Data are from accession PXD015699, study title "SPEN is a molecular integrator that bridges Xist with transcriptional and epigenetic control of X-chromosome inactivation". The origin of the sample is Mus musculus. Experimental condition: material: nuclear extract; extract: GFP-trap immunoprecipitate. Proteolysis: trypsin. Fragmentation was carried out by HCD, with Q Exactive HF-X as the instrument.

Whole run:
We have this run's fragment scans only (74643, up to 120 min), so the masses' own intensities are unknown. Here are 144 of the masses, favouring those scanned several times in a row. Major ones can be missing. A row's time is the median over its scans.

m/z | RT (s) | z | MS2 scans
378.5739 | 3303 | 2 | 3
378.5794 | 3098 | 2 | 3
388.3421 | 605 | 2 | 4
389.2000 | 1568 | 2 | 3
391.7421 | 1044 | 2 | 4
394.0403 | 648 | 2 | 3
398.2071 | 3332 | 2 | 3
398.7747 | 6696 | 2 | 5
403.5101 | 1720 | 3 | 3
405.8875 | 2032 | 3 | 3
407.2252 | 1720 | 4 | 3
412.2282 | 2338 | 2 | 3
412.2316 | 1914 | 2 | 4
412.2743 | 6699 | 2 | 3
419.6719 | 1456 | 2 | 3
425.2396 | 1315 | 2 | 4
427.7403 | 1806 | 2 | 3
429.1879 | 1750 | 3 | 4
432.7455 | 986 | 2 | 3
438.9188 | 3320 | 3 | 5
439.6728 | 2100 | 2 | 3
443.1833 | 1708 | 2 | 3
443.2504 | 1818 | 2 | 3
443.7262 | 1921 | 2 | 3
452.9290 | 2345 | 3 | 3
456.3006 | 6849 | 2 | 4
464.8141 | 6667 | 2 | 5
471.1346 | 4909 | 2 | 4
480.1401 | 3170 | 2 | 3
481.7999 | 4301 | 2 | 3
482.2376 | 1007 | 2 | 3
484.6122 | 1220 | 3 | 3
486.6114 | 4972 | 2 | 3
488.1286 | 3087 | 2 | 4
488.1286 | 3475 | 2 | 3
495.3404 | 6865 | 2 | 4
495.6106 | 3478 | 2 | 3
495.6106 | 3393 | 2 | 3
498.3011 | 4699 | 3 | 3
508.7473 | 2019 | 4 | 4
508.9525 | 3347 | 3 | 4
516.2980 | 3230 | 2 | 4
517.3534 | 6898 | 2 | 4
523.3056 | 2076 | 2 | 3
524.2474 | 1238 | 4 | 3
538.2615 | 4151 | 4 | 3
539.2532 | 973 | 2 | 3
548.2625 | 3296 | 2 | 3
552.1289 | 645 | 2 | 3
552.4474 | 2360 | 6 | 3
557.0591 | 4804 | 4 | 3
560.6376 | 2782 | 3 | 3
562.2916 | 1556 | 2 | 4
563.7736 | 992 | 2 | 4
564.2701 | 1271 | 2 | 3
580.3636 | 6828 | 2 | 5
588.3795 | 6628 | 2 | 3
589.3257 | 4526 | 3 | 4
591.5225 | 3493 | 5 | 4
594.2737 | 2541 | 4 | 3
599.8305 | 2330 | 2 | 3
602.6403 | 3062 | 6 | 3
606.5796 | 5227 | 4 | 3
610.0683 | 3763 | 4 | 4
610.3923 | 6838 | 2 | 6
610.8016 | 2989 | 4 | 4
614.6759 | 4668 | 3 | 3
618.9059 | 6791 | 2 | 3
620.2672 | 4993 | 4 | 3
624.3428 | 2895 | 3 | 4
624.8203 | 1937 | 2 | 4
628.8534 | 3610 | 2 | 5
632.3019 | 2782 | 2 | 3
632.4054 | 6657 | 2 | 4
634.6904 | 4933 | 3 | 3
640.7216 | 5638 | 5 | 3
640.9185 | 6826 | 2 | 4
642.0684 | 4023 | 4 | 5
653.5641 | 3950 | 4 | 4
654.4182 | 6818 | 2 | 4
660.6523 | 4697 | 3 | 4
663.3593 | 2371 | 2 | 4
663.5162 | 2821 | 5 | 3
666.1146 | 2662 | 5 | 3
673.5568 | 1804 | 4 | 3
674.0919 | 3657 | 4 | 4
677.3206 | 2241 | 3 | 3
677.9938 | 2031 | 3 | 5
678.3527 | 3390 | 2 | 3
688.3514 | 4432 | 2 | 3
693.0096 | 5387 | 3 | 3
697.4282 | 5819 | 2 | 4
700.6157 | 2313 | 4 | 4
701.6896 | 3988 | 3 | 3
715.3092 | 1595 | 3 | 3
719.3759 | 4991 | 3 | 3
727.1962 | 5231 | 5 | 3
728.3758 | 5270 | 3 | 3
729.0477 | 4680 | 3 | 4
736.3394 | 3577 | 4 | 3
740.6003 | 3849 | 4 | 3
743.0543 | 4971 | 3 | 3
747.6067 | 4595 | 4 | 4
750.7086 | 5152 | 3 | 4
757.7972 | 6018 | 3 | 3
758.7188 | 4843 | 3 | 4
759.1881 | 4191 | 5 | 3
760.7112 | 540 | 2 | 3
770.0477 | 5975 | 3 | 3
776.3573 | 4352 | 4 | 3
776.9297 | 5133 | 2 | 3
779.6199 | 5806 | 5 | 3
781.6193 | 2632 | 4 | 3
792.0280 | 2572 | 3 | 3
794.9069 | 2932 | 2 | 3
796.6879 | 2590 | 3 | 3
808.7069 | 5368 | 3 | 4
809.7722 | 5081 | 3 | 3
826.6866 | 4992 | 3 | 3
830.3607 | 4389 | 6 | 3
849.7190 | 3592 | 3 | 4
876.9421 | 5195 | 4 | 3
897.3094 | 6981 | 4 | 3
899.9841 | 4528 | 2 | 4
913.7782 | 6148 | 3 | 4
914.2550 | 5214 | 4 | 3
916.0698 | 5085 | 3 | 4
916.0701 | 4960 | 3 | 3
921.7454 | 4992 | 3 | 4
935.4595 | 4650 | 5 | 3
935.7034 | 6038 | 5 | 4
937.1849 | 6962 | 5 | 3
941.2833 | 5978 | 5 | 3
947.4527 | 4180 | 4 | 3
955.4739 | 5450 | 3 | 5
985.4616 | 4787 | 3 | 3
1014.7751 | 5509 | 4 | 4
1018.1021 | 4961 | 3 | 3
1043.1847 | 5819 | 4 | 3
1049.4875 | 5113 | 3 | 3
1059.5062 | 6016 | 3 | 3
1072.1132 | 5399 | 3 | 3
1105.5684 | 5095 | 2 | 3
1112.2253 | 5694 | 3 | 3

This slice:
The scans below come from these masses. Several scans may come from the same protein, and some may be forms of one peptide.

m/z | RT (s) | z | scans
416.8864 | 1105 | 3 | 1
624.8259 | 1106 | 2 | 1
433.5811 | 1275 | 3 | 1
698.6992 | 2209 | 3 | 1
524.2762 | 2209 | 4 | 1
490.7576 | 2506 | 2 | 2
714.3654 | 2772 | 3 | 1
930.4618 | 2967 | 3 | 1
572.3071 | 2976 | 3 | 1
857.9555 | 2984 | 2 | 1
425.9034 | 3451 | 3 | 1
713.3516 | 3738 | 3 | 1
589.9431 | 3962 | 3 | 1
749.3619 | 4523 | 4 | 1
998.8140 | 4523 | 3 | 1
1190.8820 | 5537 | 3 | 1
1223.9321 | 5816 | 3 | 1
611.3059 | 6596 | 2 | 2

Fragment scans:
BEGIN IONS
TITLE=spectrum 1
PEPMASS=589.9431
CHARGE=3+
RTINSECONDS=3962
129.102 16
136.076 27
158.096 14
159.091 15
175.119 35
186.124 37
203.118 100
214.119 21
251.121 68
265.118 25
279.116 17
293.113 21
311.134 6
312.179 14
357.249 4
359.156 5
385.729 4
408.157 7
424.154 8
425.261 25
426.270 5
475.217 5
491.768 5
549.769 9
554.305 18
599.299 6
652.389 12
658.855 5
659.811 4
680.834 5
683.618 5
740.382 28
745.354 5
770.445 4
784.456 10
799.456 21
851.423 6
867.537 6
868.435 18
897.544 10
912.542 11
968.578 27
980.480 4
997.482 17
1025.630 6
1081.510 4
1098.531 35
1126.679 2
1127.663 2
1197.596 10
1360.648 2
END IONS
Marked peaks: y1 = 175.12, y2 = 312.18, y3 = 425.26, y4 = 554.31, y5 = 740.38, y6 = 868.44, y7 = 997.48, y8 = 1098.53, y8++ = 549.77, y9 = 1197.60, y9++ = 599.30, y10 = 1360.65, y10++ = 680.83, y11++ = 745.35, b2 = 279.12, b3 = 408.16, y6-NH3 = 851.42, y8-NH3 = 1081.51, a2 = 251.12, EY-CO internal = 265.12, EY internal = 293.11, TEQ internal = 359.16, MEY internal = 424.15, imm Y = 136.08, imm W = 159.09
Call: FMEYVTEQWELHR
Posterior probability: 99%
Alternative assignments: nothing close
Source protein: Protein regulator of cytokinesis 1 (Prc1, Q99K43)

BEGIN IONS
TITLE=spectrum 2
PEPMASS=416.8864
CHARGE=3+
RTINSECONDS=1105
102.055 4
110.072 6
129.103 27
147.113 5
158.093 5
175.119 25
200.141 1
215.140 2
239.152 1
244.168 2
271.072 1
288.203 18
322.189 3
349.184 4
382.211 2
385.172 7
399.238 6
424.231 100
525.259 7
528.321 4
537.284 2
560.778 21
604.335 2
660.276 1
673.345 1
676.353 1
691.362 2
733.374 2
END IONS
Marked peaks: y1 = 175.12, y4 = 537.28, y7++ = 424.23, y9++ = 525.26, y10++ = 560.78, b2 = 200.14, y1-NH3 = 158.09, y5-NH3 = 676.35, y6-NH3 = 733.37, b4-NH3 = 385.17, PGRFTN internal = 673.35
Call: KASDPGRFTNR
Posterior probability: 99%
Alternative assignments: nothing close
Source protein: Protein regulator of cytokinesis 1 (Prc1, Q99K43)

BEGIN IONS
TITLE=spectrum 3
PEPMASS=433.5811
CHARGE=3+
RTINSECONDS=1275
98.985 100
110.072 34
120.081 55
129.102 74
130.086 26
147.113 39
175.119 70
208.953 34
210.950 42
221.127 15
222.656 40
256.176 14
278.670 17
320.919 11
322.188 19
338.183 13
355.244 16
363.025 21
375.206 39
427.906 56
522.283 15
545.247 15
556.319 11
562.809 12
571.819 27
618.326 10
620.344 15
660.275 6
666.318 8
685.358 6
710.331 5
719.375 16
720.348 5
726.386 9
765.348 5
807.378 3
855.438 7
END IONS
Marked peaks: y1 = 175.12, y3++ = 222.66, y8++ = 522.28, y9++ = 571.82, b2 = 256.18, b3 = 355.24, b6 = 726.39, b7 = 855.44, b9++ = 562.81, y4-NH3 = 556.32, y5-NH3 = 685.36, b2-NH3++ = 120.08, parent-NH3+++ = 427.91
Call: RVVNQEELRR
Posterior probability: 99%
Alternative assignments: nothing close
Source protein: Zinc finger protein 830 (Znf830, Q8R1N0)

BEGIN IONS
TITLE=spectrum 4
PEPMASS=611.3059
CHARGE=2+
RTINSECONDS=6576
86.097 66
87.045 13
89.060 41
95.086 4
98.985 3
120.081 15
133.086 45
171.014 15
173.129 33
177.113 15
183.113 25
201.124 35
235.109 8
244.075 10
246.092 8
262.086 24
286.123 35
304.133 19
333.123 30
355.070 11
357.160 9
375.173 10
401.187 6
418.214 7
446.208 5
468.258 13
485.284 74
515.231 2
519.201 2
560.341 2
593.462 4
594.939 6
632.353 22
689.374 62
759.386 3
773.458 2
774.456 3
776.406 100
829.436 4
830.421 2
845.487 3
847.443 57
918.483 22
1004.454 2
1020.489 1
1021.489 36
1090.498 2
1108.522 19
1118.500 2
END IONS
Marked peaks: none made
Call: unassigned

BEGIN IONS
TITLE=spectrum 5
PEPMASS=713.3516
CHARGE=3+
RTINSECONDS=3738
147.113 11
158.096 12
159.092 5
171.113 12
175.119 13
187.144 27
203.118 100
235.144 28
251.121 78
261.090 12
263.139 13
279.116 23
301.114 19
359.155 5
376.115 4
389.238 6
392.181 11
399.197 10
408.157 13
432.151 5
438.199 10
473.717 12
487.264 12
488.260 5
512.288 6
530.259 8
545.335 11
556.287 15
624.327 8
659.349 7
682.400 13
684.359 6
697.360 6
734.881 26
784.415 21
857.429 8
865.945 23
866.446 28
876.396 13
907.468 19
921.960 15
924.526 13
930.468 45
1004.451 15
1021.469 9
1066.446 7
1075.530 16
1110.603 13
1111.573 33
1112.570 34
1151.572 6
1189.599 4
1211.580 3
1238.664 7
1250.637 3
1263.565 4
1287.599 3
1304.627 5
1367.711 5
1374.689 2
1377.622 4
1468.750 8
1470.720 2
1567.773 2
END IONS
Relative to scan 1, the neutral mass is about 370.23 Da heavier. The peaks in common include that scan's b2 and b3. Shifted by that mass: that scan's y1 to 545.34 (y4 here), y2 to 682.40 (y5 here), y4 to 924.53 (y7 here), y5 to 1110.60 (y8 here), y6 to 1238.66 (y9 here).
Marked peaks: y1 = 147.11, y3 = 389.24, y4 = 545.34, y5 = 682.40, y7 = 924.53, y8 = 1110.60, y9 = 1238.66, y10 = 1367.71, y10++ = 684.36, y11 = 1468.75, y11++ = 734.88, y12++ = 784.42, y13++ = 865.95, y14++ = 930.47, b2 = 279.12, b3 = 408.16, y13-NH3++ = 857.43, y14-NH3++ = 921.96, a2 = 251.12, TEQ internal = 359.16, EYV internal = 392.18, imm W = 159.09, y13++ isotope = 866.45
Call: FMEYVTEQWELHRLEK
Posterior probability: 99%
Alternative assignments: nothing close
Source protein: Protein regulator of cytokinesis 1 (Prc1, Q99K43)

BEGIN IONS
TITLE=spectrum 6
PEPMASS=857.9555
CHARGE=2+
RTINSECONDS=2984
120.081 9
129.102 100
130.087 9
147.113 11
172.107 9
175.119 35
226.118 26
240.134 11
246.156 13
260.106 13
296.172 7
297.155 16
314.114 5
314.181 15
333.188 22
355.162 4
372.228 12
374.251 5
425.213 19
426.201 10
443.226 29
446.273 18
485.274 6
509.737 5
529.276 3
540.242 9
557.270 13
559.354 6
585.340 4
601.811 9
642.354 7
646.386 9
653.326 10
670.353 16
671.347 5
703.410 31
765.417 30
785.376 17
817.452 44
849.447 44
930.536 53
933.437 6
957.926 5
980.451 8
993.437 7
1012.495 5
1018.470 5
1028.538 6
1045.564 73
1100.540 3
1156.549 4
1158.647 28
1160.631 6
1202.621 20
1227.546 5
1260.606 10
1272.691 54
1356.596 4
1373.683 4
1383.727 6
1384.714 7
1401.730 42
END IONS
Marked peaks: y1 = 175.12, y2 = 246.16, y3 = 333.19, y4 = 446.27, y5 = 559.35, y6 = 646.39, y7 = 703.41, y8 = 817.45, y9 = 930.54, y10 = 1045.56, y11 = 1158.65, y12 = 1272.69, y13 = 1401.73, y14++ = 765.42, b3 = 314.18, b4 = 443.23, b5 = 557.27, b6 = 670.35, b7 = 785.38, b9 = 1012.50, b11 = 1156.55, y10-NH3 = 1028.54, y13-H2O = 1383.73, y13-NH3 = 1384.71, b3-H2O = 296.17, b3-NH3 = 297.16, b4-H2O = 425.21, b4-NH3 = 426.20, b5-NH3 = 540.24, b6-NH3 = 653.33, a5 = 529.28, a6 = 642.35, parent-NH3++ = 849.45, KENL internal = 485.27
Call: ANKENLDLNGSILSAR
Posterior probability: 99%
Alternative assignments: nothing close
Source protein: a variant or close relative of Protein regulator of cytokinesis 1 (Prc1, Q99K43)

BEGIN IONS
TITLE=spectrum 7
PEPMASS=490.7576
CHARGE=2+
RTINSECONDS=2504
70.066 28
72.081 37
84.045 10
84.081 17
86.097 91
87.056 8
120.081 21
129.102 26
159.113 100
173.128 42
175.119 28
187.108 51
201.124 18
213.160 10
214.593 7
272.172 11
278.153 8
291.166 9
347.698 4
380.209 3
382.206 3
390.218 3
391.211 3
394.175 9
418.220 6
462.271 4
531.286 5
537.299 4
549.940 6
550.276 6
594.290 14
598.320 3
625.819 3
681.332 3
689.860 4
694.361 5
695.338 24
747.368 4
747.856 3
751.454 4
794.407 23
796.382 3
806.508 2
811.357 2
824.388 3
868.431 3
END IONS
Marked peaks: y3 = 291.17, y4 = 394.18, y6 = 594.29, y7 = 695.34, y8 = 794.41, b2 = 187.11, y1-H2O = 129.10, a2 = 159.11, VT-CO internal = 173.13, VT internal = 201.12, imm V = 72.08, imm K-NH3 = 84.08, imm L/I = 86.10
Call: SVVTSLCSGK
Posterior probability: 99%
Alternative assignments: nothing close
Source protein: Protein regulator of cytokinesis 1 (Prc1, Q99K43)

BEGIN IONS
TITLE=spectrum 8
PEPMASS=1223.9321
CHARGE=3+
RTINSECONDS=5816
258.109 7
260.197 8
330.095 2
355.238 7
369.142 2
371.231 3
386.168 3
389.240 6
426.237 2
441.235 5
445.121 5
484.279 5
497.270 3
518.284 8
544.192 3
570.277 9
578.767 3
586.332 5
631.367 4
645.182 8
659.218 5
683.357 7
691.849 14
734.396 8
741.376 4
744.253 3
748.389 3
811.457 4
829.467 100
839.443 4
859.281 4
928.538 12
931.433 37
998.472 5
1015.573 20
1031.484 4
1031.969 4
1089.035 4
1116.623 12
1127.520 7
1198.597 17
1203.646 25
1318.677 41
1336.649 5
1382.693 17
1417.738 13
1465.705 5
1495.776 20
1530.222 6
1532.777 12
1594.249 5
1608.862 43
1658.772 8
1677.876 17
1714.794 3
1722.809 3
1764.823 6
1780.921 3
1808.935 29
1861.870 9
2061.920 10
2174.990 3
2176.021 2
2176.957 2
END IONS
Marked peaks: y2 = 260.20, y3 = 389.24, y4 = 518.28, y5 = 631.37, y7 = 829.47, y8 = 928.54, y9 = 1015.57, y10 = 1116.62, y11 = 1203.65, y12 = 1318.68, y13 = 1417.74, y19 = 2061.92, y20 = 2174.99, y24++ = 1336.65, b3 = 355.24, b4 = 484.28, b6 = 741.38, b8 = 998.47, b11 = 1382.69, b11++ = 691.85, b12 = 1495.78, b12++ = 748.39, b13 = 1608.86, y3-H2O = 371.23, y7-H2O = 811.46, QE internal = 258.11, QEQ internal = 386.17, PTLE internal = 441.24, PTLEE internal = 570.28, PTLEEL internal = 683.36
Call: LLQEQEQELRDILCM(+15.99)PPCD(-18.01)VDSTSVPTLEELK
Posterior probability: 65%
Alternative assignments: something else 35%
Source protein: Protein regulator of cytokinesis 1 (Prc1, Q99K43), if the peptide is right

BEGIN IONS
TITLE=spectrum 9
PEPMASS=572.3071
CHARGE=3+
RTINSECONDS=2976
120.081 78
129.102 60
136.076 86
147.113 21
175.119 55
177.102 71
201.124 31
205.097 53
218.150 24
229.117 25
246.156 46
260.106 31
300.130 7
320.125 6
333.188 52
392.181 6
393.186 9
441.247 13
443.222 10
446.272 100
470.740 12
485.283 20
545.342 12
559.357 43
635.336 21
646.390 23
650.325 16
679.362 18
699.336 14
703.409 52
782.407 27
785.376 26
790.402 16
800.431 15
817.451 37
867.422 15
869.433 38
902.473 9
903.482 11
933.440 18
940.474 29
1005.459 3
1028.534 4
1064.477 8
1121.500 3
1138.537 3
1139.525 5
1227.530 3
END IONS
Same neutral mass as scan 6, at another charge and at about the same time. The peaks in common include scan 6's y1, y2, y3, y4, y5, y6, y7 and y8.
Marked peaks: y1 = 175.12, y2 = 246.16, y3 = 333.19, y4 = 446.27, y5 = 559.36, y6 = 646.39, y7 = 703.41, y8 = 817.45, b4 = 443.22, b7 = 785.38, y8-NH3 = 800.43, y10-NH3 = 1028.53, b11-H2O = 1138.54, b11-NH3 = 1139.53
Call: ANKENLDLNGSILSAR
Posterior probability: 99%
Alternative assignments: nothing close
Source protein: a variant or close relative of Protein regulator of cytokinesis 1 (Prc1, Q99K43)

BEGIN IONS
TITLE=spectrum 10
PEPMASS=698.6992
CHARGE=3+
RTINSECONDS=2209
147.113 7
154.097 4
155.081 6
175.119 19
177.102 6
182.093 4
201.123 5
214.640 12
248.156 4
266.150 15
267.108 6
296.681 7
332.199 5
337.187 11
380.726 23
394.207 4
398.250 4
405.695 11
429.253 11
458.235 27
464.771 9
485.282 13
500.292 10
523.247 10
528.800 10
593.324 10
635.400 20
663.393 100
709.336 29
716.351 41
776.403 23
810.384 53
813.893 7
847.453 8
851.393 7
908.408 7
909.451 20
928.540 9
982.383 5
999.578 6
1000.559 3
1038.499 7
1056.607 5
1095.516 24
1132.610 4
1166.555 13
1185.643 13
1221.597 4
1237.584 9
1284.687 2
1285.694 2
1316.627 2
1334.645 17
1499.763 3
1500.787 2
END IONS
Marked peaks: y1 = 175.12, y4 = 458.24, y7 = 709.34, y8 = 810.38, y8++ = 405.70, y9 = 909.45, y10 = 1038.50, y11 = 1095.52, y12 = 1166.56, y13 = 1237.58, y14 = 1334.65, y15++ = 716.35, b4 = 398.25, b5++ = 248.16, b6++ = 296.68, b7 = 663.39, b7++ = 332.20, b8++ = 380.73, b9++ = 429.25, b10 = 928.54, b10++ = 464.77, b11 = 999.58, b11++ = 500.29, b12++ = 528.80, b13 = 1185.64, b13++ = 593.32, y14-H2O = 1316.63, a7 = 635.40, PG internal = 155.08, VT internal = 201.12, APP internal = 266.15, APPA internal = 337.19, PPAAG internal = 394.21, PPAAGE internal = 523.25
Call: GLRAPPAPPAAGEVTGGHPGER
Posterior probability: 99%
Alternative assignments: nothing close
Source protein: Inner nuclear membrane protein Man1 (Lemd3, Q9WU40)

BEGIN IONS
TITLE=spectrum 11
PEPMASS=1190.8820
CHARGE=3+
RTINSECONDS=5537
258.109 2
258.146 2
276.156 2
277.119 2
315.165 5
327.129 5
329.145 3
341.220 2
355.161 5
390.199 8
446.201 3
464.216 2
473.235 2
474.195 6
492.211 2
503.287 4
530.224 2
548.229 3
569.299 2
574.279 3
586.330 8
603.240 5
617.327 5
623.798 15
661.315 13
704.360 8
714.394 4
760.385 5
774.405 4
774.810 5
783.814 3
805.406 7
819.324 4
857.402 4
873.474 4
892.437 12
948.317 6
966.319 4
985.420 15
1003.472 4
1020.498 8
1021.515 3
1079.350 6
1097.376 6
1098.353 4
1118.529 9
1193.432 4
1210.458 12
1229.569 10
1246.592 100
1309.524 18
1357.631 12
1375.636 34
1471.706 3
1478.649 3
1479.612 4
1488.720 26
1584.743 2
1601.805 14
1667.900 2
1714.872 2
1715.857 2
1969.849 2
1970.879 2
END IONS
Marked peaks: y2 = 276.16, y3 = 390.20, y4 = 503.29, y5 = 617.33, y6 = 704.36, y7 = 805.41, y8 = 892.44, y9 = 1020.50, y11 = 1246.59, y11++ = 623.80, y12 = 1375.64, y13 = 1488.72, y14 = 1601.81, b5 = 492.21, b10 = 1097.38, b11 = 1210.46, b12 = 1309.52, b19 = 1969.85, y2-H2O = 258.15, y9-NH3 = 1003.47, y11-NH3 = 1229.57, y12-H2O = 1357.63, y13-NH3 = 1471.71, b4-H2O = 327.13, b5-H2O = 474.20, b6-H2O = 603.24, b9-H2O = 948.32, a5 = 464.22, EQ internal = 258.11, FE internal = 277.12, SNL internal = 315.17, NLL internal = 341.22, PEQ internal = 355.16
Call: EGSAFEDDDMLVSTSASNLLLEPEQSTSNLNEK
Posterior probability: 99%
Alternative assignments: nothing close
Source protein: Double-strand-break repair protein rad21 homolog (Rad21, Q61550)

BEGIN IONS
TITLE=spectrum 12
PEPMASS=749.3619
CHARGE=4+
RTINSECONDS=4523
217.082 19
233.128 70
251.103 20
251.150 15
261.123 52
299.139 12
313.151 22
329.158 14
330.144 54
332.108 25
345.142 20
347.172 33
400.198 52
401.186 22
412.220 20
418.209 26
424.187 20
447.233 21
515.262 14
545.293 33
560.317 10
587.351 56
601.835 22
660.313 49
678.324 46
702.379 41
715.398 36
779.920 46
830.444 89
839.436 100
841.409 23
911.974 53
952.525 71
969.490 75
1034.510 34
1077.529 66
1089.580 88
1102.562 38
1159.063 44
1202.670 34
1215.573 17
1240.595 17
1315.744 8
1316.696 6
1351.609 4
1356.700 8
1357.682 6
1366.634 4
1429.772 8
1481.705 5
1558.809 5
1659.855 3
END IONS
Marked peaks: y5 = 587.35, y6 = 702.38, y7 = 839.44, y8 = 952.53, y9 = 1089.58, y9++ = 545.29, y10 = 1202.67, y10++ = 601.84, y11 = 1315.74, y12++ = 715.40, y13++ = 779.92, y14++ = 830.44, y15++ = 911.97, y16++ = 969.49, y18++ = 1077.53, y19++ = 1159.06, y20++ = 1240.60, b3 = 347.17, b4 = 418.21, b5 = 515.26, b6 = 678.32, b3-H2O = 329.16, b3-NH3 = 330.14, b4-H2O = 400.20, b4-NH3 = 401.19, b6-H2O = 660.31, SE internal = 217.08, PY-CO internal = 233.13, YS internal = 251.10, LH internal = 251.15, PY internal = 261.12, SED internal = 332.11, TEN internal = 345.14, PYY internal = 424.19
Call: QAFAPYYSEDYTENLLHLHDAEIVR
Posterior probability: 99%
Alternative assignments: nothing close
Source protein: Protein regulator of cytokinesis 1 (Prc1, Q99K43)

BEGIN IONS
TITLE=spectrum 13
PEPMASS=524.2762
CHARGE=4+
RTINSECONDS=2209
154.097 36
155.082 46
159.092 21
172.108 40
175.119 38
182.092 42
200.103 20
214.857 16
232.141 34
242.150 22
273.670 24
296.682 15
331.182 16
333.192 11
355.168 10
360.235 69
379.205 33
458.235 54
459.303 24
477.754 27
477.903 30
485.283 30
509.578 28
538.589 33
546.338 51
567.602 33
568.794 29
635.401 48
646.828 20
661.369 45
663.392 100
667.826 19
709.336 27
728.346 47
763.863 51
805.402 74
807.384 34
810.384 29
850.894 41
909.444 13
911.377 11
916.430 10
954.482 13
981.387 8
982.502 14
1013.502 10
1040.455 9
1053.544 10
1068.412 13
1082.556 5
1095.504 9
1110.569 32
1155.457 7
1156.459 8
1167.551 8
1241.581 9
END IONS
Same neutral mass as scan 10, at another charge and at about the same time. The peaks in common include that scan's b6++, b7, y1, y4, y7, y8, y9 and y11.
Marked peaks: y1 = 175.12, y4 = 458.24, y7 = 709.34, y7++ = 355.17, y8 = 810.38, y9 = 909.44, y11 = 1095.50, y14++ = 667.83, y15+++ = 477.90, b6++ = 296.68, b7 = 663.39, a7 = 635.40, AAG internal = 200.10
Call: GLRAPPAPPAAGEVTGGHPGER
Posterior probability: 90%
Alternative assignments: nothing close
Source protein: Inner nuclear membrane protein Man1 (Lemd3, Q9WU40)

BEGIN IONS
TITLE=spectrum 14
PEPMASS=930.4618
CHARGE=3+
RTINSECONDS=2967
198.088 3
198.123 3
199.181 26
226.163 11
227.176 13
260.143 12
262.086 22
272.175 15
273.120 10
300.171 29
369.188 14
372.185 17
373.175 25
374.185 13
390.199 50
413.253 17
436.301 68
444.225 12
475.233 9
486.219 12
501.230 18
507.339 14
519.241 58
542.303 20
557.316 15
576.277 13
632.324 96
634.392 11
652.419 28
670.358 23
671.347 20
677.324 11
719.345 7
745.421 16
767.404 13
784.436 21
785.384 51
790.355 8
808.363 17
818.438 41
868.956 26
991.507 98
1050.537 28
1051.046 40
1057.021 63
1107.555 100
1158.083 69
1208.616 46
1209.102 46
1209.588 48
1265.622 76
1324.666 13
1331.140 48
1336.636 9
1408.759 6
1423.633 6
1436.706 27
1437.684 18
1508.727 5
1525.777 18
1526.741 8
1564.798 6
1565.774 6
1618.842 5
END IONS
Marked peaks: y7 = 785.38, y15++ = 818.44, y16++ = 868.96, y19++ = 991.51, y20++ = 1057.02, y21++ = 1107.56, y22++ = 1158.08, y23++ = 1208.62, y24++ = 1265.62, y25++ = 1331.14, b2 = 260.14, b3 = 374.19, b4 = 475.23, b5 = 576.28, b6 = 677.32, b7 = 808.36, y15-NH3 = 1618.84, b7-H2O = 790.36
Call: KMNTTTMSSATPNSSIRPVFGGSVYR
Posterior probability: 90%
Alternative assignments: nothing close
Source protein: Protein regulator of cytokinesis 1 (Prc1, Q99K43)

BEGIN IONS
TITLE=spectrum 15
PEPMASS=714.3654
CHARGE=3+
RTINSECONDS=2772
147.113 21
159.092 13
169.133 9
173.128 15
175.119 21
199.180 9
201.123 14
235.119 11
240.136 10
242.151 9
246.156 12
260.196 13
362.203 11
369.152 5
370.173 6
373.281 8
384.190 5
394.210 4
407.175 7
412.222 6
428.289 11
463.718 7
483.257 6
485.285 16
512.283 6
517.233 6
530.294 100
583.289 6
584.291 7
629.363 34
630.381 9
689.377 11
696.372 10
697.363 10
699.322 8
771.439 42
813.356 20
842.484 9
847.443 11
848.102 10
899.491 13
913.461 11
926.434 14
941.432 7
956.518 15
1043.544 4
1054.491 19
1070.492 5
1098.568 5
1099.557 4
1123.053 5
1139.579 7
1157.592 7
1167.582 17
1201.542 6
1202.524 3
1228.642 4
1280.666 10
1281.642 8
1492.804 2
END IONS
Marked peaks: y1 = 147.11, y4 = 362.20, y6 = 530.29, y7 = 629.36, y9 = 771.44, y10 = 842.48, y11 = 899.49, y12 = 956.52, y13 = 1043.54, y15 = 1157.59, y16 = 1228.64, b2 = 201.12, b10 = 913.46, y6-H2O = 512.28, y15-H2O = 1139.58, y21-H2O++ = 847.44, b5-H2O = 412.22, b6-H2O = 483.26, b8-H2O = 699.32, b14-H2O = 1167.58, a2 = 173.13, PAA internal = 240.14, AAV internal = 242.15, PAAGS internal = 384.19
Call: LSASAAESPVAGGSGGAAAVPAAGSK
Posterior probability: 90%
Alternative assignments: nothing close
Source protein: Inner nuclear membrane protein Man1 (Lemd3, Q9WU40)

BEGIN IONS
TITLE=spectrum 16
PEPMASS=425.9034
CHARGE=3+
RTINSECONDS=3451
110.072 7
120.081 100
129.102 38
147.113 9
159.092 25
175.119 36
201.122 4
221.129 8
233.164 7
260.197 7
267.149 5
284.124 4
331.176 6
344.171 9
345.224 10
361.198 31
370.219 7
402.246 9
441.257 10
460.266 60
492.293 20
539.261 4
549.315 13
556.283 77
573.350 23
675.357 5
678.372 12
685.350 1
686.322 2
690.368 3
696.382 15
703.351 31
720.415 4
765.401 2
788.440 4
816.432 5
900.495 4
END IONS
Marked peaks: y1 = 175.12, y2 = 361.20, y3 = 460.27, y4 = 573.35, y5 = 720.42, b4 = 370.22, b5 = 441.26, b5++ = 221.13, b6 = 556.28, b7 = 703.35, b8 = 816.43, y2-NH3 = 344.17, b2-NH3++ = 120.08, b6-NH3 = 539.26, b7-NH3 = 686.32, a7 = 675.36, a8 = 788.44, imm W = 159.09
Call: RVGGADFLVWR
Posterior probability: 99%
Alternative assignments: nothing close
Source protein: Inner nuclear membrane protein Man1 (Lemd3, Q9WU40)

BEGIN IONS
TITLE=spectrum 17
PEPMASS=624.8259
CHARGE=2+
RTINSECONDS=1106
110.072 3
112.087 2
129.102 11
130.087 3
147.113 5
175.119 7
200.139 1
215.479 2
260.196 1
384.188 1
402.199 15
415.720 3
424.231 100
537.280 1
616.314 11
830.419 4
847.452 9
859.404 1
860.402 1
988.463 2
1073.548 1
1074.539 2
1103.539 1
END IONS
The same neutral mass as scan 2, at another charge and at about the same time. Recurring here: that scan's b2, y1, y4 and y7++.
Marked peaks: y1 = 175.12, y4 = 537.28, y7 = 847.45, y7++ = 424.23, b2 = 200.14, b4 = 402.20, b10 = 1074.54, y7-NH3 = 830.42, y7-NH3++ = 415.72, b4-H2O = 384.19, parent-NH3++ = 616.31, imm R-NH3 = 112.09
Call: KASDPGRFTNR
Posterior probability: 90%
Alternative assignments: nothing close
Source protein: Protein regulator of cytokinesis 1 (Prc1, Q99K43)

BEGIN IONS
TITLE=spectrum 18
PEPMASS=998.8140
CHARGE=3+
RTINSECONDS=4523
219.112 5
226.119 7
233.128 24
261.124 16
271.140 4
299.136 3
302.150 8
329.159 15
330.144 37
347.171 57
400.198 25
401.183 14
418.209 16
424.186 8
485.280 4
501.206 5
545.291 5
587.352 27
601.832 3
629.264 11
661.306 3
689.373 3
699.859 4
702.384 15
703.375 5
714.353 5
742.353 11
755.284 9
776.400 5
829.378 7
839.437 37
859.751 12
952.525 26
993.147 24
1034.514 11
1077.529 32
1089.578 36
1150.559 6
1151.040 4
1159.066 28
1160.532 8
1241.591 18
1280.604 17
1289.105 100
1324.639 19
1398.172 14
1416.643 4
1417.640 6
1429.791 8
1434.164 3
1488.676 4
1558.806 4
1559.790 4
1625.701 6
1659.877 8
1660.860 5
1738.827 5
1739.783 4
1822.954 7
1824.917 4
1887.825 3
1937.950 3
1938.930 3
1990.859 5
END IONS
The same neutral mass as scan 12, in a different charge state and at about the same time. The peaks in common include scan 12's y6, y7, y8, y9, y9++, y10++, y18++ and y19++.
Marked peaks: y5 = 587.35, y6 = 702.38, y7 = 839.44, y8 = 952.53, y9 = 1089.58, y9++ = 545.29, y10++ = 601.83, y12 = 1429.79, y13 = 1558.81, y14 = 1659.88, y15 = 1822.95, y16 = 1937.95, y18++ = 1077.53, y19++ = 1159.07, y21++ = 1289.11, y22++ = 1324.64, y23++ = 1398.17, b3 = 347.17, b4 = 418.21, y19-NH3++ = 1150.56, y21-NH3++ = 1280.60, b3-H2O = 329.16, b3-NH3 = 330.14, b4-H2O = 400.20, b4-NH3 = 401.18, b6-NH3 = 661.31, b16-H2O = 1887.83, parent-NH3+++ = 993.15, AF internal = 219.11, PY-CO internal = 233.13, PY internal = 261.12, PYY internal = 424.19, PYYSED internal = 755.28
Call: QAFAPYYSEDYTENLLHLHDAEIVR
Posterior probability: 99%
Alternative assignments: nothing close
Source protein: Protein regulator of cytokinesis 1 (Prc1, Q99K43)

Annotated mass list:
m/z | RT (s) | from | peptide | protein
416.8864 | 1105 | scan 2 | KASDPGRFTNR | Prc1
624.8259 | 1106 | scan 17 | KASDPGRFTNR | Prc1
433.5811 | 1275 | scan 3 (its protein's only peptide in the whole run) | RVVNQEELRR | Znf830 (rests on one peptide)
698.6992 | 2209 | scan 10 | GLRAPPAPPAAGEVTGGHPGER | Lemd3
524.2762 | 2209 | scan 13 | GLRAPPAPPAAGEVTGGHPGER | Lemd3
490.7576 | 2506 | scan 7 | SVVTSLCSGK | Prc1
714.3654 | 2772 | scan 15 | LSASAAESPVAGGSGGAAAVPAAGSK | Lemd3
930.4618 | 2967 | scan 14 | KMNTTTMSSATPNSSIRPVFGGSVYR | Prc1
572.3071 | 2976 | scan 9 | ANKENLDLNGSILSAR | a variant or close relative of Prc1
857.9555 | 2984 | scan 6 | ANKENLDLNGSILSAR | a variant or close relative of Prc1
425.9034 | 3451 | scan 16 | RVGGADFLVWR | Lemd3
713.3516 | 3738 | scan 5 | FMEYVTEQWELHRLEK | Prc1
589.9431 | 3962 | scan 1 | FMEYVTEQWELHR | Prc1
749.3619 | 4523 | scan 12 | QAFAPYYSEDYTENLLHLHDAEIVR | Prc1
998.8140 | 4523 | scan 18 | QAFAPYYSEDYTENLLHLHDAEIVR | Prc1
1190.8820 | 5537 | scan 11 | EGSAFEDDDMLVSTSASNLLLEPEQSTSNLNEK | Rad21
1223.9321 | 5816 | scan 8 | LLQEQEQELRDILCM(+15.99)PPCD(-18.01)VDSTSVPTLEELK (uncertain) | Prc1, if the peptide is right
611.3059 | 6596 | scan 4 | no label | -

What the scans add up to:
- Scans 1, 2, 5, 6, 7, 9, 12, 14, 17 and 18: 7 peptides of Protein regulator of cytokinesis 1 (Prc1, Q99K43) or of its close relatives. Scan 8 may belong here too.
- Scans 10, 13, 15 and 16: 3 peptides of Inner nuclear membrane protein Man1 (Lemd3, Q9WU40). These scans cover residues 105-130, 169-190 and 746-756 of its 921 residues.